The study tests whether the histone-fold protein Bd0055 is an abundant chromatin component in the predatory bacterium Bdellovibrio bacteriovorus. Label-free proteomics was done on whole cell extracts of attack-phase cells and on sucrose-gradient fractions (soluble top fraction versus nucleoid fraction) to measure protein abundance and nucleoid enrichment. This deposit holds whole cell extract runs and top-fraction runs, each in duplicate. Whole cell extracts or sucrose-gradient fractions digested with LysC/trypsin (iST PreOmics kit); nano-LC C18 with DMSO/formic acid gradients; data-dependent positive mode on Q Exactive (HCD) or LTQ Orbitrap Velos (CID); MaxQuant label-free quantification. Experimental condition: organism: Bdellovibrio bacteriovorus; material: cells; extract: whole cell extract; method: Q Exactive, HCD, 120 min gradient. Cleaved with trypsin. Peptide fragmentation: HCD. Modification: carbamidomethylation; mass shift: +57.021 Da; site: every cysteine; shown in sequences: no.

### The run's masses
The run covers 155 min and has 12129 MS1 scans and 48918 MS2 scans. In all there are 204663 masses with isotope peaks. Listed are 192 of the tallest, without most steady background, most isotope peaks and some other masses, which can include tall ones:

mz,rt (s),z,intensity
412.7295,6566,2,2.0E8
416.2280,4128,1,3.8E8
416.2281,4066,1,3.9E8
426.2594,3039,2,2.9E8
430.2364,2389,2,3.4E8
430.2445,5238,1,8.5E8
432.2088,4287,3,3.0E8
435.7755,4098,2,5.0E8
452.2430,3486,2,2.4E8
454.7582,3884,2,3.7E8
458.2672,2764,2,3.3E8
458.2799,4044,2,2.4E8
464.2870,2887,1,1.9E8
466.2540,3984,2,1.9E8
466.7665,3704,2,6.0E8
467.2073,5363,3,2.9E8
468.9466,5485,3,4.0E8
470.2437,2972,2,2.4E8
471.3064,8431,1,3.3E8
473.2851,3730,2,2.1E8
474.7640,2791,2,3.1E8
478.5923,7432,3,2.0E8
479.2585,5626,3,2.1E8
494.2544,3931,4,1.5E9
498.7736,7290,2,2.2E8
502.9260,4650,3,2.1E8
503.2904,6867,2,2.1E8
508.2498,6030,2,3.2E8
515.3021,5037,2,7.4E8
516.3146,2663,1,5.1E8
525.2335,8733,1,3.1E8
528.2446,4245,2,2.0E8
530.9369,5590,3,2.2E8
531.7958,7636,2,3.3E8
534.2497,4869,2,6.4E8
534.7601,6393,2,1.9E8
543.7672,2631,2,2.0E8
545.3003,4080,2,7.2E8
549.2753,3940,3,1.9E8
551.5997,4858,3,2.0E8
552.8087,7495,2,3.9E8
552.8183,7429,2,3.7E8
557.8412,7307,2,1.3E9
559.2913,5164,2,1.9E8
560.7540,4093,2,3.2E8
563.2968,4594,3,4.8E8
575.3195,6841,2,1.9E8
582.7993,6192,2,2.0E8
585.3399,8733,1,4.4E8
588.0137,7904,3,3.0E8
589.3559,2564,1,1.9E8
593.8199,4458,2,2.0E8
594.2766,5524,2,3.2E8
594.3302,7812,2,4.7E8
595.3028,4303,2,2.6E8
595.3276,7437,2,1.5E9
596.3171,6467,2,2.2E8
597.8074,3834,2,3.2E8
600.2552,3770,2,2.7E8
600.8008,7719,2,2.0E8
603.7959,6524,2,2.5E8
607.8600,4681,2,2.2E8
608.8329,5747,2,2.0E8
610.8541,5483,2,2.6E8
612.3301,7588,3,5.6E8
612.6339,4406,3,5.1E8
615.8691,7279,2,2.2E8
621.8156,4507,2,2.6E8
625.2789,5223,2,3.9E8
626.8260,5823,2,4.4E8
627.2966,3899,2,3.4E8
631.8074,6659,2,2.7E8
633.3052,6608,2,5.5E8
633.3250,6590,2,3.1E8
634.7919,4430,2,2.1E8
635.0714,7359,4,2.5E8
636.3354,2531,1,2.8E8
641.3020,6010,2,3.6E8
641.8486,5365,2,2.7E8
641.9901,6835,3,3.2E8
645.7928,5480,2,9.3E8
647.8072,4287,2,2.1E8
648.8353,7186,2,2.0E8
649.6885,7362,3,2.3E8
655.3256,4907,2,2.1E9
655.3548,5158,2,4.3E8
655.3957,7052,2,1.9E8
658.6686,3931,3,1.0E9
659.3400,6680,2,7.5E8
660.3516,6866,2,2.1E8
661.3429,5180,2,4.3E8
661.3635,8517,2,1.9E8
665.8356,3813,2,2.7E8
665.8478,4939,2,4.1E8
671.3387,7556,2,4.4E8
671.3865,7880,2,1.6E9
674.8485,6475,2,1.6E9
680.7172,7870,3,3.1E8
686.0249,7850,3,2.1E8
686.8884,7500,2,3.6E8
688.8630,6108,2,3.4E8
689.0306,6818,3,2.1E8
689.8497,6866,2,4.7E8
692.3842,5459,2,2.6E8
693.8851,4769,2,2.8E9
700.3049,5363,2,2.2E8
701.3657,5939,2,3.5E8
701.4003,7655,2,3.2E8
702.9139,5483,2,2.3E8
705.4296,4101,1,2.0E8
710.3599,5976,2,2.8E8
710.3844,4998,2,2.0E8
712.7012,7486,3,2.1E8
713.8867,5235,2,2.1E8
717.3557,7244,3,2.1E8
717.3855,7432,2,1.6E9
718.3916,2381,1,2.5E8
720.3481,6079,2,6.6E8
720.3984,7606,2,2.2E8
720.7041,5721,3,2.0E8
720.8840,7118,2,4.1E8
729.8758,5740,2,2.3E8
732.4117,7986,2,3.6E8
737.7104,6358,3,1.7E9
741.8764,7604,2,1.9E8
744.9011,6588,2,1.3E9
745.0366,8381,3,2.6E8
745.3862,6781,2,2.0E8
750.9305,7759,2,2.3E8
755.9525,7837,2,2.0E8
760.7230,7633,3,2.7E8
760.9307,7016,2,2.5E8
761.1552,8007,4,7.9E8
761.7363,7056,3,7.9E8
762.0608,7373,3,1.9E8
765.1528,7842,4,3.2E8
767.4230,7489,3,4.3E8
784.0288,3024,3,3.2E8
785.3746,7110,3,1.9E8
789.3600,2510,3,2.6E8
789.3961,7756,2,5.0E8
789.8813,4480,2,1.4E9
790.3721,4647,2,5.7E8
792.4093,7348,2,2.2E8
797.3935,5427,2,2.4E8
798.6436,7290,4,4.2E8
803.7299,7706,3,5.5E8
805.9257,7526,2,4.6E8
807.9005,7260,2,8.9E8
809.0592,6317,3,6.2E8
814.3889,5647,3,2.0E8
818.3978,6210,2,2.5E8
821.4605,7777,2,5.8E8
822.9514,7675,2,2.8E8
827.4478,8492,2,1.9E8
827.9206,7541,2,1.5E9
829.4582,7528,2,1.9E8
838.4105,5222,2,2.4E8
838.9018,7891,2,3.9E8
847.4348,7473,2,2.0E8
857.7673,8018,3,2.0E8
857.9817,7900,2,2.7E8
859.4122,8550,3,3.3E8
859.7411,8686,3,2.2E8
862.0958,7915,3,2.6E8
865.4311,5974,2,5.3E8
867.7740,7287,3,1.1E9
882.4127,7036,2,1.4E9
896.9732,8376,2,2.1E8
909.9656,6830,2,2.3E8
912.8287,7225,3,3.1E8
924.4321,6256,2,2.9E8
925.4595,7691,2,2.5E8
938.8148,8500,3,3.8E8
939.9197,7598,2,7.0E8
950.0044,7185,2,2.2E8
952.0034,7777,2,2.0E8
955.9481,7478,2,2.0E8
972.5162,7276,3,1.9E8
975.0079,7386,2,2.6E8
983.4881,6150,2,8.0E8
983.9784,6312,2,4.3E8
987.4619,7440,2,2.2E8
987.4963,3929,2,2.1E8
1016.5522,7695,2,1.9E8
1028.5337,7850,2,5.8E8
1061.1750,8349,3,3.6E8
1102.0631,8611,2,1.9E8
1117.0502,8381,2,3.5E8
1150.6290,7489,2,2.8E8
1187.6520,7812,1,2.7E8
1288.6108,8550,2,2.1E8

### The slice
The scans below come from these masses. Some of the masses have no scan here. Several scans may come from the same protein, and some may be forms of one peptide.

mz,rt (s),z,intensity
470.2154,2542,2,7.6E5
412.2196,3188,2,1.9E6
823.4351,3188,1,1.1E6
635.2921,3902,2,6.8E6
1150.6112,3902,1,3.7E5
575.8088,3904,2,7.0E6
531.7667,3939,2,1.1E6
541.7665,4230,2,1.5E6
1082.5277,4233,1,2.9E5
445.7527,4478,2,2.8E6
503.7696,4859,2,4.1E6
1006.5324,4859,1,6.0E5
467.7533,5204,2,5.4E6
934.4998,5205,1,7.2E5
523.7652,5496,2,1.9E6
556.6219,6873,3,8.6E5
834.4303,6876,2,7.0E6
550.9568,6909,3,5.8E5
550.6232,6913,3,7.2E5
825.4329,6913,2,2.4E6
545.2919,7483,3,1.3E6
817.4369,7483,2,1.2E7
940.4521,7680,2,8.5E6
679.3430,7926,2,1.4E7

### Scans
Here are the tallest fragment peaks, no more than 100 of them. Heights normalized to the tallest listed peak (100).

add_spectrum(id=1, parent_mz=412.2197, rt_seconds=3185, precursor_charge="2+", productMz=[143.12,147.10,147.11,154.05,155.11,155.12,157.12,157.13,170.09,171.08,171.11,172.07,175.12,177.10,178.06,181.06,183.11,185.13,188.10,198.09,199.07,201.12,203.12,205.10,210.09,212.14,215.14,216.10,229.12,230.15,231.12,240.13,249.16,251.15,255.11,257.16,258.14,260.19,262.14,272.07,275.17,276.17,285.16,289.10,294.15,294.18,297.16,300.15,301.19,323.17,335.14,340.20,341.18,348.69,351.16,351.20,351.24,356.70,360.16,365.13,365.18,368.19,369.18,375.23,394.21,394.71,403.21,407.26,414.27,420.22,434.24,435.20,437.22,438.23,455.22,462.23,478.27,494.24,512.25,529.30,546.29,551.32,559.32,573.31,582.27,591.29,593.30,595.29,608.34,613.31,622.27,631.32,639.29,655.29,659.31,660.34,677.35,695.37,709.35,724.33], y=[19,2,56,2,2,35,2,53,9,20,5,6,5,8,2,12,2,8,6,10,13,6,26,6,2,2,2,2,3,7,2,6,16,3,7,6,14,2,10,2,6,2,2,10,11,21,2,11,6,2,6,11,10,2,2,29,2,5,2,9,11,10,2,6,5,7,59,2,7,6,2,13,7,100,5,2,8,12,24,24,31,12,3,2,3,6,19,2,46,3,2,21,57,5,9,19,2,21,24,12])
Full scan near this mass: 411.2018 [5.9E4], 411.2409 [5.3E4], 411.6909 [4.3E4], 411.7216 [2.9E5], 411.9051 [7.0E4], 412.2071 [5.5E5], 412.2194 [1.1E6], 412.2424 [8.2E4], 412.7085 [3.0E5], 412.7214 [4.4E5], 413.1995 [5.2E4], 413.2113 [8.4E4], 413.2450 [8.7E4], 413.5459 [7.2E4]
Fragment matches:
- y1 +K, 147.11
- y2 +F, 294.18
- y3 +G, 351.20
- y4 +S, 438.23
- y5 +L, 551.32
- y6 +G, 608.34
- y7 +S, 695.37
- b2 +QS, 216.10
- y2-H2O, 276.17
- y4-H2O, 420.22
- b2-H2O, 198.09
- b2-NH3, 199.07
- b3-H2O, 255.11
- b4-H2O, 368.19
- b4-NH3, 369.18
- b5-H2O, 455.22
- b6-H2O, 512.25
- a2, 188.10
- p-H2O^2, 403.21
- int. SGL-H2O, 240.13
- int. SGL, 258.14
Peptide: QSGLSGFK (very high)
From: ATP-dependent DNA helicase RecG (recG, Q6MKR1)
Probably mixed in: VMDLAM(ox)K (2+), giving b2 231.12, y2 294.15, y3 365.18, y4 478.27, y5 593.30, y6 724.33

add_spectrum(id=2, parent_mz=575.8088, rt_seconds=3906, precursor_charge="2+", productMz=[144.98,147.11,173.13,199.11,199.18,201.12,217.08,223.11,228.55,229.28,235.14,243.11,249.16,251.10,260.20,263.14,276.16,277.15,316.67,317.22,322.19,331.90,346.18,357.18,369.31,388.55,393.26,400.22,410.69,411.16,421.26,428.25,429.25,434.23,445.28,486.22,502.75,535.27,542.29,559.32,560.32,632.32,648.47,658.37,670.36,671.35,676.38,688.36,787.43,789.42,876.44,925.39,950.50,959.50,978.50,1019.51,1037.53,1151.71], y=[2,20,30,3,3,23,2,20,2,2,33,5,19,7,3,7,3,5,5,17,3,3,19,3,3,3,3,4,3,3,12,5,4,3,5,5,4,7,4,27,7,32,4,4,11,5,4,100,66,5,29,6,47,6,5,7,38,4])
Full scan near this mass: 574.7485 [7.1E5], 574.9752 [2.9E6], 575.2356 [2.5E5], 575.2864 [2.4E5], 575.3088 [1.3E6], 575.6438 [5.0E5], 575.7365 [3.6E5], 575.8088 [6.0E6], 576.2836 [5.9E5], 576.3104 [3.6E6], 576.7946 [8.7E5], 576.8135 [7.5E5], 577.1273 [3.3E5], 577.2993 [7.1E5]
Fragment matches:
- y1 +K, 147.11
- y2 +L, 260.20
- y3 +G, 317.22
- y4 +Q, 445.28
- y5 +N, 559.32
- y6 +E, 688.36
- y7 +V, 787.43
- y8 +Y, 950.50
- y9 +S, 1037.53
- b2 +LS, 201.12
- y4-NH3, 428.25
- y5-NH3, 542.29
- y6-H2O, 670.36
- y9-H2O, 1019.51
- b3-H2O, 346.18
- a2, 173.13
- int. SY-CO, 223.11
- int. YV-CO, 235.14
- int. NQ, 243.11
- int. SY, 251.10
- int. YV, 263.14
Peptide: LSYVENQGLK (very high)
From: ATP-dependent DNA helicase RecG (recG, Q6MKR1)

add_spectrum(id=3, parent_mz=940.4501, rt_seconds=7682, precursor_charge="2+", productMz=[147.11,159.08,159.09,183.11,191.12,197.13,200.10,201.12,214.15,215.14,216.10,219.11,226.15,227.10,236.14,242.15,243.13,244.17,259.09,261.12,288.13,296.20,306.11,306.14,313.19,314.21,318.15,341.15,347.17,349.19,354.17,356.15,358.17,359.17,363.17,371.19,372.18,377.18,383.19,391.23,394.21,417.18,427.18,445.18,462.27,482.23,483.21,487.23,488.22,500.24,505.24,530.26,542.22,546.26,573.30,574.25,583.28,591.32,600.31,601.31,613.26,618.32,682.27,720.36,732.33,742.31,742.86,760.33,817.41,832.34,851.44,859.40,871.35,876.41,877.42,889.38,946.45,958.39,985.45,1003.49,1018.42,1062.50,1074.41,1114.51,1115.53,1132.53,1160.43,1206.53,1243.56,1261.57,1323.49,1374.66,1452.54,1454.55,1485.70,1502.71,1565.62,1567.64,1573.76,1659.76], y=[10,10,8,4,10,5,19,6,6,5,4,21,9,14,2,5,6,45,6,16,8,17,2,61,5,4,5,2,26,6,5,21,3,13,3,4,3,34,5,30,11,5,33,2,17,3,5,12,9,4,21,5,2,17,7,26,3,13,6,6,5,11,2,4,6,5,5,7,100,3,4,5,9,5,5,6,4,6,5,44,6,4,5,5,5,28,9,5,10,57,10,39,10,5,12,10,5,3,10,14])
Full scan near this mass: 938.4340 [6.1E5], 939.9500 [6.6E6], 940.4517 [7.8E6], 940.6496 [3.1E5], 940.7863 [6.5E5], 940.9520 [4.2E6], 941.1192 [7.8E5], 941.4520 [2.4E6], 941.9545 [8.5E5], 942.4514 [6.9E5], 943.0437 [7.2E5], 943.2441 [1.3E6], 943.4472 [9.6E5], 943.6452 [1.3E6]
Fragment matches:
- y1 +K, 147.11
- y2 +P, 244.17
- y3 +F, 391.23
- y4 +A, 462.27
- y5 +E, 591.32
- y6 +E, 720.36
- y7 +P, 817.41
- y8 +W, 1003.49
- y9 +E, 1132.53
- y10 +E, 1261.57
- y11 +I, 1374.66
- y12 +Q, 1502.71
- y13 +A, 1573.76
- b2 +SA, 159.08
- b3 +F, 306.14
- b4 +A, 377.18
- b5 +Q, 505.24
- b6 +I, 618.32
- b8 +EE, 876.41
- b9 +W, 1062.50
- y2-H2O, 226.15
- y5-H2O, 573.30
- y9-H2O, 1114.51
- y10-H2O, 1243.56
- y12-NH3, 1485.70
- y12-H2O^2, 742.86
- b3-H2O, 288.13
- b4-H2O, 359.17
- b5-H2O, 487.23
- b5-NH3, 488.22
- b6-H2O, 600.31
- a4, 349.19
- int. AF-CO, 191.12
- int. AQ, 200.10
- int. QI-CO, 214.15
- int. IE-CO, 215.14
- int. AF, 219.11
- int. PE, 227.10
- int. QI, 242.15
- int. IE, 243.13
- int. EE, 259.09
- int. AQI, 313.19
- int. FAQ, 347.17
- int. IEE-H2O, 354.17
- int. PEE, 356.15
- int. QIE, 371.19
- int. IEE, 372.18
- int. PEEA, 427.18
- int. EEWP, 542.22
- immonium W, 159.09
- b8 iso1, 877.42
Peptide: SAFAQIEEWPEEAFPK as its M+1 isotope (very high)
From: ATP-dependent DNA helicase RecG (recG, Q6MKR1)

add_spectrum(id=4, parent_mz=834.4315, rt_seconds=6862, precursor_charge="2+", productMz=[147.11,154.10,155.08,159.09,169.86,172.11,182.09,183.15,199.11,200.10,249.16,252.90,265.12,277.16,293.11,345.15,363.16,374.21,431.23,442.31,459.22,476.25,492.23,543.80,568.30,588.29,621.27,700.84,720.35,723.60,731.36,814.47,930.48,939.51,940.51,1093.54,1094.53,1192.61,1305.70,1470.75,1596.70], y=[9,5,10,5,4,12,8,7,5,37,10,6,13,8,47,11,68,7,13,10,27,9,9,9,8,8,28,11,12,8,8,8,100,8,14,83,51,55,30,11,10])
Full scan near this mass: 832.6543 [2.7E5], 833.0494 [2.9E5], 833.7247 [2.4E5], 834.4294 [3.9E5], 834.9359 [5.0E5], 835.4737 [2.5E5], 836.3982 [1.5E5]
Fragment matches:
- y1 +K, 147.11
- y4 +ESE, 492.23
- y5 +E, 621.27
- y6 +V, 720.35
- y8 +PL, 930.48
- y9 +Y, 1093.54
- y10 +V, 1192.61
- b2 +QA, 200.10
- b3 +Y, 363.16
- b4 +I, 476.25
- b11, 1305.70
- y10-NH3^2, 588.29
- b2-H2O, 182.09
- b3-H2O, 345.15
- b4-NH3, 459.22
- a2, 172.11
- int. YI-CO, 249.16
- int. YI, 277.16
- int. YPL, 374.21
- int. PLVEE, 568.30
Peptide: QAYIVYPLVEESEK (very high)
From: ATP-dependent DNA helicase RecG (recG, Q6MKR1)

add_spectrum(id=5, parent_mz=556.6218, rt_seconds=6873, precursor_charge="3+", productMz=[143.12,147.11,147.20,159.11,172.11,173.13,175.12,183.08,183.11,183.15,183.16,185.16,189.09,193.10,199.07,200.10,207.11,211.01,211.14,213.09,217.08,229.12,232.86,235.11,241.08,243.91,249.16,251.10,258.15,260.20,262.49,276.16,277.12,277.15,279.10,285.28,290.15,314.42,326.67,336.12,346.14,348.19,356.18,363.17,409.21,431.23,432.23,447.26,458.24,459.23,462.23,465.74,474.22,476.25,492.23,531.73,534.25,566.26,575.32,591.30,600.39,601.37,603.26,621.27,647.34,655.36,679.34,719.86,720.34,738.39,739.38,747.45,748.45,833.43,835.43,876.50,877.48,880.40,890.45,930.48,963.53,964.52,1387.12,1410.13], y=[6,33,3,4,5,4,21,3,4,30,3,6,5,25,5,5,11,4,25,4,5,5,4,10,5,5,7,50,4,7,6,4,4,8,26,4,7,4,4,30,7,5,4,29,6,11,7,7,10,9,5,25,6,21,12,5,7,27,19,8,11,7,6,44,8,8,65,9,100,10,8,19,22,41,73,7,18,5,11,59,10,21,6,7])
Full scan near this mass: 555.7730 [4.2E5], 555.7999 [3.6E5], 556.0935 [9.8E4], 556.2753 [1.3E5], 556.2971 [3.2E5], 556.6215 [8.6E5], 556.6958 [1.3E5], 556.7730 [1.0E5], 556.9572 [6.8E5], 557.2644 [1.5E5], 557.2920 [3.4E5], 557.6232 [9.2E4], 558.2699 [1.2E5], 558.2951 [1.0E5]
Same neutral mass as scan 4, in a different charge state and at about the same time. Recurring here: scan 4's b2, b3, b4, y1, y4, y5, y6 and y8.
Fragment matches:
- y1 +K, 147.11
- y2 +E, 276.16
- y4 +ES, 492.23
- y5 +E, 621.27
- y6 +V, 720.34
- y7 +L, 833.43
- y8 +P, 930.48
- y8^2, 465.74
- b2 +QA, 200.10
- b3 +Y, 363.17
- b4 +I, 476.25
- b5 +V, 575.32
- b6 +Y, 738.39
- b7 +P, 835.43
- y2-H2O, 258.15
- y4-H2O, 474.22
- y5-H2O, 603.26
- b2-NH3, 183.08
- b3-NH3, 346.14
- b4-H2O, 458.24
- b4-NH3, 459.23
- a2, 172.11
- int. PL-CO, 183.15
- int. AY-CO, 207.11
- int. PL, 211.14
- int. VE, 229.12
- int. AY, 235.11
- int. YI-CO, 249.16
- int. YI, 277.15
- int. AYI, 348.19
- int. AYIV, 447.26
Peptide: QAYIVYPLVEESEK (very high)
From: ATP-dependent DNA helicase RecG (recG, Q6MKR1)

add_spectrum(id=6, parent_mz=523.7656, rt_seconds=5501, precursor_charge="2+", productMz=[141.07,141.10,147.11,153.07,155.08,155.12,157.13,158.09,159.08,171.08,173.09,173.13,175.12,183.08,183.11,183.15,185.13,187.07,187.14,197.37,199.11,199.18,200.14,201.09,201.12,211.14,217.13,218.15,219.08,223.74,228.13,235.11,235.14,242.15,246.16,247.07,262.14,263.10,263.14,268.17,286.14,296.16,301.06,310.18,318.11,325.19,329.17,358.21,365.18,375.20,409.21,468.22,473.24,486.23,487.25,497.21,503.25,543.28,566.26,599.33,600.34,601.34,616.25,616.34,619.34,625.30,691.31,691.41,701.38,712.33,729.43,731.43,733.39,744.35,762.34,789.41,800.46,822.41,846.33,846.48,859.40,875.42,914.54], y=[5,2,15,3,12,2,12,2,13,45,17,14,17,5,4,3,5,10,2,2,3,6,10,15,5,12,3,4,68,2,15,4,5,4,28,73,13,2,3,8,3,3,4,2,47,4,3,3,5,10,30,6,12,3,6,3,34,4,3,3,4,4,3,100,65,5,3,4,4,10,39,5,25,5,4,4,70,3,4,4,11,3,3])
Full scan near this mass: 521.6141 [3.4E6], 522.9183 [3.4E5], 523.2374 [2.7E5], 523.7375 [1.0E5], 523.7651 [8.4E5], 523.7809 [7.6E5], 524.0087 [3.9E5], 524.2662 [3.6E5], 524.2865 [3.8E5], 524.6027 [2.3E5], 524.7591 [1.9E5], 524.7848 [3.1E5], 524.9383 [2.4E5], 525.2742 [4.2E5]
Fragment matches:
- y1 +R, 175.12
- y2 +A, 246.16
- y3 +E, 375.20
- y4 +Q, 503.25
- y5 +L, 616.34
- y6 +I, 729.43
- y7 +A, 800.46
- b2 +DM, 247.07
- b3 +A, 318.11
- y1-NH3, 158.09
- y4-NH3, 486.23
- a2, 219.08
- int. AI-CO, 157.13
- int. EA-CO, 173.09
- int. EA-H2O, 183.08
- int. AI, 185.13
- int. EA, 201.09
- int. LQ, 242.15
Peptide: DMAILQEAR (high)
From: ATP-dependent DNA helicase RecG (recG, Q6MKR1)

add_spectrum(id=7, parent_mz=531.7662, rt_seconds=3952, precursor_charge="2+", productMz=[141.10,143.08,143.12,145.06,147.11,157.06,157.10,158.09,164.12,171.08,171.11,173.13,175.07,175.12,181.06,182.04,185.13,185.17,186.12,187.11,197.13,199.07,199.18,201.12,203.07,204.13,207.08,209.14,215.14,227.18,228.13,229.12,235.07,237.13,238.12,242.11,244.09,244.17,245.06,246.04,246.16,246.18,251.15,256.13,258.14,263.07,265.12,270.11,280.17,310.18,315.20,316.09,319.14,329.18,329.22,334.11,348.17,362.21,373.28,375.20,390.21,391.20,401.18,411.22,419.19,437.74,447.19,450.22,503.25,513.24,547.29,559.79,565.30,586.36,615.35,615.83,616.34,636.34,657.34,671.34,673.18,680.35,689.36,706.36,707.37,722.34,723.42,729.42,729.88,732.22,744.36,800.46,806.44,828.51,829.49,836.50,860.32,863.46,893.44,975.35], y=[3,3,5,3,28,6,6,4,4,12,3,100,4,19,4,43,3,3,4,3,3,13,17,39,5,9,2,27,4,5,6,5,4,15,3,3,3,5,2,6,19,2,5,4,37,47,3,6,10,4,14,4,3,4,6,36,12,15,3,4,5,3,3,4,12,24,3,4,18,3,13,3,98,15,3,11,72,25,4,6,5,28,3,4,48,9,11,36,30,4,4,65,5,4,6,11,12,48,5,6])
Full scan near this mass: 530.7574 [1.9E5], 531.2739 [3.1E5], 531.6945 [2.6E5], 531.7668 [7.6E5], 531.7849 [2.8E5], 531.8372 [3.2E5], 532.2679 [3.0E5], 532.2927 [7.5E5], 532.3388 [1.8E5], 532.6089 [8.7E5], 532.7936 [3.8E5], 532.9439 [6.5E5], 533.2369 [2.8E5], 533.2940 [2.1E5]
Against scan 6, the neutral mass is about 16.00 Da heavier. The peaks in common include scan 6's y1, y2, y3, y4, y5, y6 and y7. Shifted by that mass: that scan's b2 to 263.07, b3 to 334.11.
Fragment matches:
- y1 +R, 175.12
- y2 +A, 246.16
- y3 +E, 375.20
- y4 +Q, 503.25
- y5 +L, 616.34
- y6 +I, 729.42
- y7 +A, 800.46
- b2 +DM(ox), 263.07
- b3 +A, 334.11
- b4 +I, 447.19
- y1-NH3, 158.09
- b2-CH4SO, 199.07
- b2-H2O, 245.06
- b3-CH4SO, 270.11
- b3-H2O, 316.09
- a2, 235.07
- a4, 419.19
Peptide: DM(ox)AILQEAR (very high)
From: ATP-dependent DNA helicase RecG (recG, Q6MKR1)
Probably mixed in: SLGVAAPGTYK (2+), giving y1 147.11, b2 201.12, b3 258.14, y2 310.18, y3 411.22, y5 565.30, y6 636.34, y7 707.37, y8 806.44, y9 863.46

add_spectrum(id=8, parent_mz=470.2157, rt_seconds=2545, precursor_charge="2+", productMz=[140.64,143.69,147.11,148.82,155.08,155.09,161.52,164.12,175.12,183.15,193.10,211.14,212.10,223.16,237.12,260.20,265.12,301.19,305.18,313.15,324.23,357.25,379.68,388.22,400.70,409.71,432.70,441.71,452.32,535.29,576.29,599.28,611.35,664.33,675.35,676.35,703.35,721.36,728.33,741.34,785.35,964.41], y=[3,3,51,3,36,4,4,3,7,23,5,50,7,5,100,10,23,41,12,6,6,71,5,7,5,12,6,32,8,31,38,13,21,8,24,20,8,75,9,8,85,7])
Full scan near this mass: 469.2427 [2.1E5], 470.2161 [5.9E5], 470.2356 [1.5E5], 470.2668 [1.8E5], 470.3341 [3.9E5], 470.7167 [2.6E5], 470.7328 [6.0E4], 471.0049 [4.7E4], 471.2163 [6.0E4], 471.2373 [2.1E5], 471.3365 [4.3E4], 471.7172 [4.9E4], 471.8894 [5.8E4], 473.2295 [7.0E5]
Fragment matches:
- y1 +K, 147.11
- y3 +GT, 305.18
- y5 +FM(ox), 599.28
- y6 +E, 728.33
- y7 +G, 785.35
- y8^2 +P, 441.71
- b2 +GP, 155.08
- b3 +G, 212.10
- y4-CH4SO, 388.22
- y5-CH4SO, 535.29
- y7-CH4SO, 721.36
- y8-CH4SO^2, 409.71
- y8-H2O^2, 432.70
Peptide: GPGEFM(ox)GTK (very high)
From: ATP-dependent DNA helicase RecG (recG, Q6MKR1)

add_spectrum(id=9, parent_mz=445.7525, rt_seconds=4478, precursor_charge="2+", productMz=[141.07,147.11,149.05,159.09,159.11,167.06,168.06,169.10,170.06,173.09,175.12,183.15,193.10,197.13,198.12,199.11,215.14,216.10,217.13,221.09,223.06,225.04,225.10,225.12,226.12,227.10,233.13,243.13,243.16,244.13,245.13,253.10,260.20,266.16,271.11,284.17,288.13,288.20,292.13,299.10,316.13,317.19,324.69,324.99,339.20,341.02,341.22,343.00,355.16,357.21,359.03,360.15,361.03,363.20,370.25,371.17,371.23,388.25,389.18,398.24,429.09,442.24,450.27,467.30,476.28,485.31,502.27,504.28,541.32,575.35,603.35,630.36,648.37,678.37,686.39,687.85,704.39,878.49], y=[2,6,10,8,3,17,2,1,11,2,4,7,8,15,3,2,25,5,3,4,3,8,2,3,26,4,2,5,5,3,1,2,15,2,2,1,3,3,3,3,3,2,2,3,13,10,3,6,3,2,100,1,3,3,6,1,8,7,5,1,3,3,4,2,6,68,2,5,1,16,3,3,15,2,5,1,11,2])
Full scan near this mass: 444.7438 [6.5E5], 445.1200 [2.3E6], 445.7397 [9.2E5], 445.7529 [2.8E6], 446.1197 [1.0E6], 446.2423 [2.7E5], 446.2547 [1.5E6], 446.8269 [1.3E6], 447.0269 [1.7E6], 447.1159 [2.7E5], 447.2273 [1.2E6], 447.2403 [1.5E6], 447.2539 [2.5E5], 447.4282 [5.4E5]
Fragment matches:
- y1 +K, 147.11
- y2 +L, 260.20
- y3 +Q, 388.25
- y4 +P, 485.31
- y4^2, 243.16
- y5 +Y, 648.37
- y5^2, 324.69
- b2 +EL, 243.13
- y3-H2O, 370.25
- y3-NH3, 371.23
- y4-H2O, 467.30
- b2-H2O, 225.12
- a2, 215.14
- int. PQL, 339.20
- int. YPQ, 389.18
- int. LYPQ, 502.27
Peptide: ELYPQLK (very high)
From: ATP-dependent DNA helicase RecG (recG, Q6MKR1)

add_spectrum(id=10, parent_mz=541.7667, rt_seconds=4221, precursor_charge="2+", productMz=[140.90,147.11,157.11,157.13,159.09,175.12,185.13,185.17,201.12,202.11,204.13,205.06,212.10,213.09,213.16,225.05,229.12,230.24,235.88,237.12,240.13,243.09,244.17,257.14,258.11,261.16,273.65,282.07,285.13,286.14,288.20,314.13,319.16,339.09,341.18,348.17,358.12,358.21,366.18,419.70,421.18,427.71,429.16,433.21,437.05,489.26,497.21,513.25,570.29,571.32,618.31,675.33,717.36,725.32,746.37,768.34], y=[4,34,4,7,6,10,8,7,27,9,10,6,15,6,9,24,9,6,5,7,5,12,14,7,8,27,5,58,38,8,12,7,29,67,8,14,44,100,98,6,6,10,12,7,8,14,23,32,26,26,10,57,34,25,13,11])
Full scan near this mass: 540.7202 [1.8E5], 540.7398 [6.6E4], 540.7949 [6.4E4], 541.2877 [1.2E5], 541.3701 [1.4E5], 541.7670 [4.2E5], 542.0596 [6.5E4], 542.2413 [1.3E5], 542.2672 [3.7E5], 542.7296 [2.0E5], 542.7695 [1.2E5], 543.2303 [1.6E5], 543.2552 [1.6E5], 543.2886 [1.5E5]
Fragment matches:
- y1 +K, 147.11
- y2 +N, 261.16
- y3 +P, 358.21
- y4^2 +D, 237.12
- y5 +P, 570.29
- y6 +F, 717.36
- y7^2 +H, 427.71
- b2 +DI, 229.12
- b3 +H, 366.18
- b4 +F, 513.25
- b6 +PD, 725.32
- y3-NH3, 341.18
- b3-H2O, 348.17
- a2, 201.12
- int. PN, 212.10
- int. PD, 213.09
- int. HF-CO, 257.14
- int. HF, 285.13
- int. HFPD, 497.21
Peptide: DIHFPDPNK (very high)
From: ATP-dependent DNA helicase RecG (recG, Q6MKR1)

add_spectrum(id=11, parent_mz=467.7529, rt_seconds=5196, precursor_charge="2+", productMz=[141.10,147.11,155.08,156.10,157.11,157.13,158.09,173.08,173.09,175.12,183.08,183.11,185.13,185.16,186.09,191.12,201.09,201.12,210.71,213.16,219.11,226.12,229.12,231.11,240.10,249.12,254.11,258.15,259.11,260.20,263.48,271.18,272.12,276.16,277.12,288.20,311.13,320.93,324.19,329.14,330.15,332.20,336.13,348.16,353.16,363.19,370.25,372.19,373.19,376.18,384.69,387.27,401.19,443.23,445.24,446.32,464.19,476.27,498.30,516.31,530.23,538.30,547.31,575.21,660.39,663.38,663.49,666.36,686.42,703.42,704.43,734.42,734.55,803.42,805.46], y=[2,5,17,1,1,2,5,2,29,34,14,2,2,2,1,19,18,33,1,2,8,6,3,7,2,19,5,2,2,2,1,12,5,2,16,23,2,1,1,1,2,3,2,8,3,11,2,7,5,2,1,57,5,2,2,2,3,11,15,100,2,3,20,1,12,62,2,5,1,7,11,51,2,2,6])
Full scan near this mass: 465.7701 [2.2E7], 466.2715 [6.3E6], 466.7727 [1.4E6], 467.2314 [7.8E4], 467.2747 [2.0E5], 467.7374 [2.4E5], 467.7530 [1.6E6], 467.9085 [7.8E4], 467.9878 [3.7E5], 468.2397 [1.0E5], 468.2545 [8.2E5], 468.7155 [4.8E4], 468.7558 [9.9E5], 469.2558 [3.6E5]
Fragment matches:
- y1 +R, 175.12
- y2 +L, 288.20
- y3 +V, 387.27
- y4 +E, 516.31
- y5 +F, 663.38
- y5^2, 332.20
- y6 +A, 734.42
- y7 +A, 805.46
- b2 +EA, 201.09
- b3 +A, 272.12
- y1-H2O, 157.11
- y1-NH3, 158.09
- y2-NH3, 271.18
- y3-NH3, 370.25
- y4-H2O, 498.30
- b2-H2O, 183.08
- b3-H2O, 254.11
- b4-H2O, 401.19
- a2, 173.09
- int. VL-CO, 185.16
- int. AF-CO, 191.12
- int. EV-CO, 201.12
- int. VL, 213.16
- int. AF, 219.11
- int. EV, 229.12
- int. FE-CO, 249.12
- int. FE-H2O, 259.11
- int. FE, 277.12
- int. AFE-H2O, 330.15
- int. AFE, 348.16
- int. FEV, 376.18
Peptide: EAAFEVLR (very high)
From: ATP-dependent DNA helicase RecG (recG, Q6MKR1)

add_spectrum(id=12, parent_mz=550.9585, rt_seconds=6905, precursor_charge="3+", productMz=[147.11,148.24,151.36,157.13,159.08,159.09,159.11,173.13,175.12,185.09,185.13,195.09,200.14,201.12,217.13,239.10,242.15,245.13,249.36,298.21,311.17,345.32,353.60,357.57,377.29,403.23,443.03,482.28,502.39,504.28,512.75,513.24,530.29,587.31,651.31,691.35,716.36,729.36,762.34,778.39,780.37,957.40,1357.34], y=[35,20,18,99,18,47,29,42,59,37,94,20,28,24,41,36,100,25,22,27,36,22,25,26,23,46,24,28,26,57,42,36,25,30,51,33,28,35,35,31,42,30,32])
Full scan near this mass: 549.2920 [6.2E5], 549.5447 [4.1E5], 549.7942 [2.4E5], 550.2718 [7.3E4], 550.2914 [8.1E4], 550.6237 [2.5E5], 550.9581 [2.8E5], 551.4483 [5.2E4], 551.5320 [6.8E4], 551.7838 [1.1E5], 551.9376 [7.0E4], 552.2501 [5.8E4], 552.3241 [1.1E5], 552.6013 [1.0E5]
Fragment matches:
- y1 +K, 147.11
- y4 +GAQ, 403.23
- y5 +T, 504.28
- y6 +M(ox), 651.31
- y7 +E, 780.37
- y9^2 +PF, 512.75
- b2 +AL, 185.13
- b3 +L, 298.21
- y6-CH4SO, 587.31
- y7-CH4SO, 716.36
- y7-H2O, 762.34
- a2, 157.13
Peptide: ALLQSLPFEM(ox)TGAQK as its M+1 isotope (very high)
From: ATP-dependent DNA helicase RecG (recG, Q6MKR1)

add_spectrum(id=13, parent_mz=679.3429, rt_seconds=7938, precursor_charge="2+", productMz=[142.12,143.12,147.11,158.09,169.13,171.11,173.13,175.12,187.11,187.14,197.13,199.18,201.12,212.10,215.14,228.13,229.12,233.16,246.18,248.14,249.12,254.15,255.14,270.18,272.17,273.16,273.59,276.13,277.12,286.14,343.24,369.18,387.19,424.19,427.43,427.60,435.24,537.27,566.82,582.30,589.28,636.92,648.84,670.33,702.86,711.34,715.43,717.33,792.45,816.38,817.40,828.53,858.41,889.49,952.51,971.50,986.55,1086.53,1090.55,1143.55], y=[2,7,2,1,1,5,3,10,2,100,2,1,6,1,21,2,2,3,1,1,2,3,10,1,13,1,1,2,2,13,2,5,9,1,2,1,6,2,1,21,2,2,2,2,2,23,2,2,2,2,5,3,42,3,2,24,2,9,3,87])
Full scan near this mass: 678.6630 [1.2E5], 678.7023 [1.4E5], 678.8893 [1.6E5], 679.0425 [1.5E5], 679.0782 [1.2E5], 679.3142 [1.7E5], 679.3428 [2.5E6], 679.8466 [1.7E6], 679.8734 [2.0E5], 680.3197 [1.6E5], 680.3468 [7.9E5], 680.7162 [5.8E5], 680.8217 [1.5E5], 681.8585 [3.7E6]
Fragment matches:
- y1 +R, 175.12
- y2 +P, 272.17
- y3 +Y, 435.24
- y4 +F, 582.30
- y5 +E, 711.34
- y6 +F, 858.41
- y7 +L, 971.50
- y9 +GD, 1143.55
- b2 +TL, 215.14
- b4 +GD, 387.19
- y1-NH3, 158.09
- y2-NH3, 255.14
- b2-H2O, 197.13
- b3-H2O, 254.15
- b4-H2O, 369.18
- a2, 187.14
- int. LG-CO, 143.12
- int. LG, 171.11
- int. DL-CO, 201.12
- int. DL, 229.12
- int. FE-CO, 249.12
- int. FE, 277.12
- int. LGD, 286.14
- int. FEF, 424.19
- int. LFEF, 537.27
Peptide: TLGDLFEFYPR (low); or TIGDLFEFYPR (low)
Mass alone cannot separate the I and L versions.
From: ATP-dependent DNA helicase RecG (recG, Q6MKR1)

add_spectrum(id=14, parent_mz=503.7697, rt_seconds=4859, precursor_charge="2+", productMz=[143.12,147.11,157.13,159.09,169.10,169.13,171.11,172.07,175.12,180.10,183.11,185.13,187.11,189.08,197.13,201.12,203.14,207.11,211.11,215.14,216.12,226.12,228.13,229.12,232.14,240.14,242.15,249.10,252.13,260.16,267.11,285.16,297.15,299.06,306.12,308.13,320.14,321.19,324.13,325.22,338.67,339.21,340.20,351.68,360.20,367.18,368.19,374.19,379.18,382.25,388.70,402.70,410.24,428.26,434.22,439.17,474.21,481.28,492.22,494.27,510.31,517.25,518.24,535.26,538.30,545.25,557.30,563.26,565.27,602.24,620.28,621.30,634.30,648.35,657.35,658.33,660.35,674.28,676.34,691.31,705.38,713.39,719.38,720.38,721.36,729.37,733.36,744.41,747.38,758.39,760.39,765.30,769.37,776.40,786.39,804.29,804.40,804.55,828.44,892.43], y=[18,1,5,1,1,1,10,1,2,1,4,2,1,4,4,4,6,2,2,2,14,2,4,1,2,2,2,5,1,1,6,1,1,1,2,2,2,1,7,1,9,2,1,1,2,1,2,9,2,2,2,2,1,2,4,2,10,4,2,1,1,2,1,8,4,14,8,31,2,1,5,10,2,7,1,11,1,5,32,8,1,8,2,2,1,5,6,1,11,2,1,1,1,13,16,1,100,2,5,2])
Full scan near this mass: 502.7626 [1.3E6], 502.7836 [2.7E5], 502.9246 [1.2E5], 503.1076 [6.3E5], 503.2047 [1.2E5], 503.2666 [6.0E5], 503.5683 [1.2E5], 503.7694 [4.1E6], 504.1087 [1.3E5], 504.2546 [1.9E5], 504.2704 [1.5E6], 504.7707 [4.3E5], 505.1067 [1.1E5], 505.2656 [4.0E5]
Fragment matches:
- y2 +IA, 203.14
- y3 +G, 260.16
- b2 +EH, 267.11
- b3 +G, 324.13
- b5 +PA, 492.22
- b6 +A, 563.26
- b7 +L, 676.34
- b7^2, 338.67
- b8 +A, 747.38
- b8^2, 374.19
- b9 +G, 804.40
- b9^2, 402.70
- y2-H2O, 185.13
- y3-H2O, 242.15
- b2-H2O, 249.10
- b3-H2O, 306.12
- b5-H2O, 474.21
- b6-H2O, 545.25
- b7-H2O, 658.33
- b8-H2O, 729.37
- b9-H2O, 786.39
- a6, 535.26
- a7, 648.35
- a8, 719.38
- a9, 776.40
- int. GI-CO, 143.12
- int. PA, 169.10
- int. GI, 171.11
- int. GPA, 226.12
- int. PAA, 240.14
- int. GPAA, 297.15
- int. PAALAG, 481.28
Peptide: EHGPAALAGIA (very high)
From: ATP-dependent DNA helicase RecG (recG, Q6MKR1)

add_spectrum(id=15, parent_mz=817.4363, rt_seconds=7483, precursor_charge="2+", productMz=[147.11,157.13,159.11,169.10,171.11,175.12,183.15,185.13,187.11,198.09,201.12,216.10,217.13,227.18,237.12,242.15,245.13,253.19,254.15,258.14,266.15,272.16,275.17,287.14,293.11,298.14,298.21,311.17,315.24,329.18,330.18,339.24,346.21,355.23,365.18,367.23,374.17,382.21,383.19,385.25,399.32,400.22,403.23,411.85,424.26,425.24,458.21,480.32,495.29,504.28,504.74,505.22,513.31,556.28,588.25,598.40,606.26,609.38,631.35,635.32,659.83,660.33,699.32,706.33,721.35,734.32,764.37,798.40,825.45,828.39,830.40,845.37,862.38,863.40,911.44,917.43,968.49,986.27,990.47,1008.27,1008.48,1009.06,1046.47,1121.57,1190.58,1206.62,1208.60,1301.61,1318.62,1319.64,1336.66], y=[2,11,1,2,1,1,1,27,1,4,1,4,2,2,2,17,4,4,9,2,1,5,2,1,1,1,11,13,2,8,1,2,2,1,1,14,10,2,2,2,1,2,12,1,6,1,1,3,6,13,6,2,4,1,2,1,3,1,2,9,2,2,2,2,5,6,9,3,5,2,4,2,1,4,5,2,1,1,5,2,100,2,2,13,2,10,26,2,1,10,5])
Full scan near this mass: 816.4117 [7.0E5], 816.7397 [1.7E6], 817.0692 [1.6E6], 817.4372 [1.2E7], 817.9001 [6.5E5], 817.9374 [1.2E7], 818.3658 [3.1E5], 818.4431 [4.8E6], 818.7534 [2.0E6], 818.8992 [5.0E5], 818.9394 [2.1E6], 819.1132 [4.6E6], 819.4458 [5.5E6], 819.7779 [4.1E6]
Fragment matches:
- y1 +K, 147.11
- y2 +Q, 275.17
- y3 +A, 346.21
- y4 +G, 403.23
- y5 +T, 504.28
- y6 +M, 635.32
- y7 +E, 764.37
- y8 +F, 911.44
- y9 +P, 1008.48
- y9^2, 504.74
- y10 +L, 1121.57
- y11 +S, 1208.60
- y12 +Q, 1336.66
- b2 +AL, 185.13
- b3 +L, 298.21
- b5 +QS, 513.31
- y2-NH3, 258.14
- y3-NH3, 329.18
- y7-NH3^2, 374.17
- y9-H2O, 990.47
- y11-H2O, 1190.58
- y12-NH3, 1319.64
- y12-H2O^2, 659.83
- b5-H2O, 495.29
- a2, 157.13
- int. QS-H2O, 198.09
- int. SL, 201.12
- int. QS, 216.10
- int. PF-CO, 217.13
- int. LL, 227.18
- int. LQ, 242.15
- int. PF, 245.13
- int. LLQ, 355.23
- int. PFEM, 505.22
- int. PFEMT, 606.26
- y12-H2O^2 iso1, 660.33
Peptide: ALLQSLPFEMTGAQK (very high)
From: ATP-dependent DNA helicase RecG (recG, Q6MKR1)

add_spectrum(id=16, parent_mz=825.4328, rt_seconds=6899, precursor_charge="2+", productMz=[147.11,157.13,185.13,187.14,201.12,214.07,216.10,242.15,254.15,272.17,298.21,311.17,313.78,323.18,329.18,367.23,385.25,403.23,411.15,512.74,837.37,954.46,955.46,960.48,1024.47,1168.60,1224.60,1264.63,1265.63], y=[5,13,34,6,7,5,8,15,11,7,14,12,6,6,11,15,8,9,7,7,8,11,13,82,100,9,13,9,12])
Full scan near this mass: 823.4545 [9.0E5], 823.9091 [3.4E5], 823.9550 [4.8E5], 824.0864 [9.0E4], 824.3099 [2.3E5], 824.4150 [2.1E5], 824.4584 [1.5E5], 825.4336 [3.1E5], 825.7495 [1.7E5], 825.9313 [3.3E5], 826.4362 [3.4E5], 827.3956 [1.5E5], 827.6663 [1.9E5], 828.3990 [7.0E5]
Compared with scan 15, this peptide measures about 15.99 Da heavier. The peaks in common include scan 15's b2, b3, y1 and y4. Shifted by that mass, divided by the ion's charge: that scan's y9 to 1024.47, y9^2 to 512.74, y11 to 1224.60.
Fragment matches:
- y1 +K, 147.11
- y4 +GAQ, 403.23
- y9, 1024.47
- y9^2, 512.74
- y11 +SL, 1224.60
- b2 +AL, 185.13
- b3 +L, 298.21
- y3-NH3, 329.18
- y9-CH4SO, 960.48
- a2, 157.13
- int. SL, 201.12
- int. QS, 216.10
- int. LQ, 242.15
Peptide: ALLQSLPFEM(ox)TGAQK (high)
From: ATP-dependent DNA helicase RecG (recG, Q6MKR1)

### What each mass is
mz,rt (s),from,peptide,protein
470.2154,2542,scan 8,GPGEFM(ox)GTK,recG
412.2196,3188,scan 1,QSGLSGFK,recG
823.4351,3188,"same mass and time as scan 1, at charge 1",QSGLSGFK,recG
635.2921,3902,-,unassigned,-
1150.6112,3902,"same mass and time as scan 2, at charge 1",LSYVENQGLK,recG
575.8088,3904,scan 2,LSYVENQGLK,recG
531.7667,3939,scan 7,DM(ox)AILQEAR,recG
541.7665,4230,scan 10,DIHFPDPNK,recG
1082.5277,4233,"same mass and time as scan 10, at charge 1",DIHFPDPNK,recG
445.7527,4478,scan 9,ELYPQLK,recG
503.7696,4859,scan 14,EHGPAALAGIA,recG
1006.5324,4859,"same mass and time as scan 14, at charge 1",EHGPAALAGIA,recG
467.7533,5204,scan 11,EAAFEVLR,recG
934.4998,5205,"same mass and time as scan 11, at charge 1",EAAFEVLR,recG
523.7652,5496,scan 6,DMAILQEAR,recG
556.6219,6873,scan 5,QAYIVYPLVEESEK,recG
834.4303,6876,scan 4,QAYIVYPLVEESEK,recG
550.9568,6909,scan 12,ALLQSLPFEM(ox)TGAQK as its M+1 isotope,recG
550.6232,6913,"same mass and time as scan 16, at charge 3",ALLQSLPFEM(ox)TGAQK,recG
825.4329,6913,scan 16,ALLQSLPFEM(ox)TGAQK,recG
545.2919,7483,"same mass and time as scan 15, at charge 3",ALLQSLPFEMTGAQK,recG
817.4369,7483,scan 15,ALLQSLPFEMTGAQK,recG
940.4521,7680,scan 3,SAFAQIEEWPEEAFPK as its M+1 isotope,recG
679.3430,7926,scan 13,TLGDLFEFYPR (I or L uncertain),recG

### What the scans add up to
- Scans 1, 2, 3, 4, 5, 6, 7, 8, 9, 10, 11, 12, 13, 14, 15 and 16: 12 peptides of ATP-dependent DNA helicase RecG (recG, Q6MKR1). These scans cover residues 36-46, 175-190, 207-215, 266-280, 486-499, 514-520, 632-648, 655-671, 676-685 and 691-701 of its 701 residues.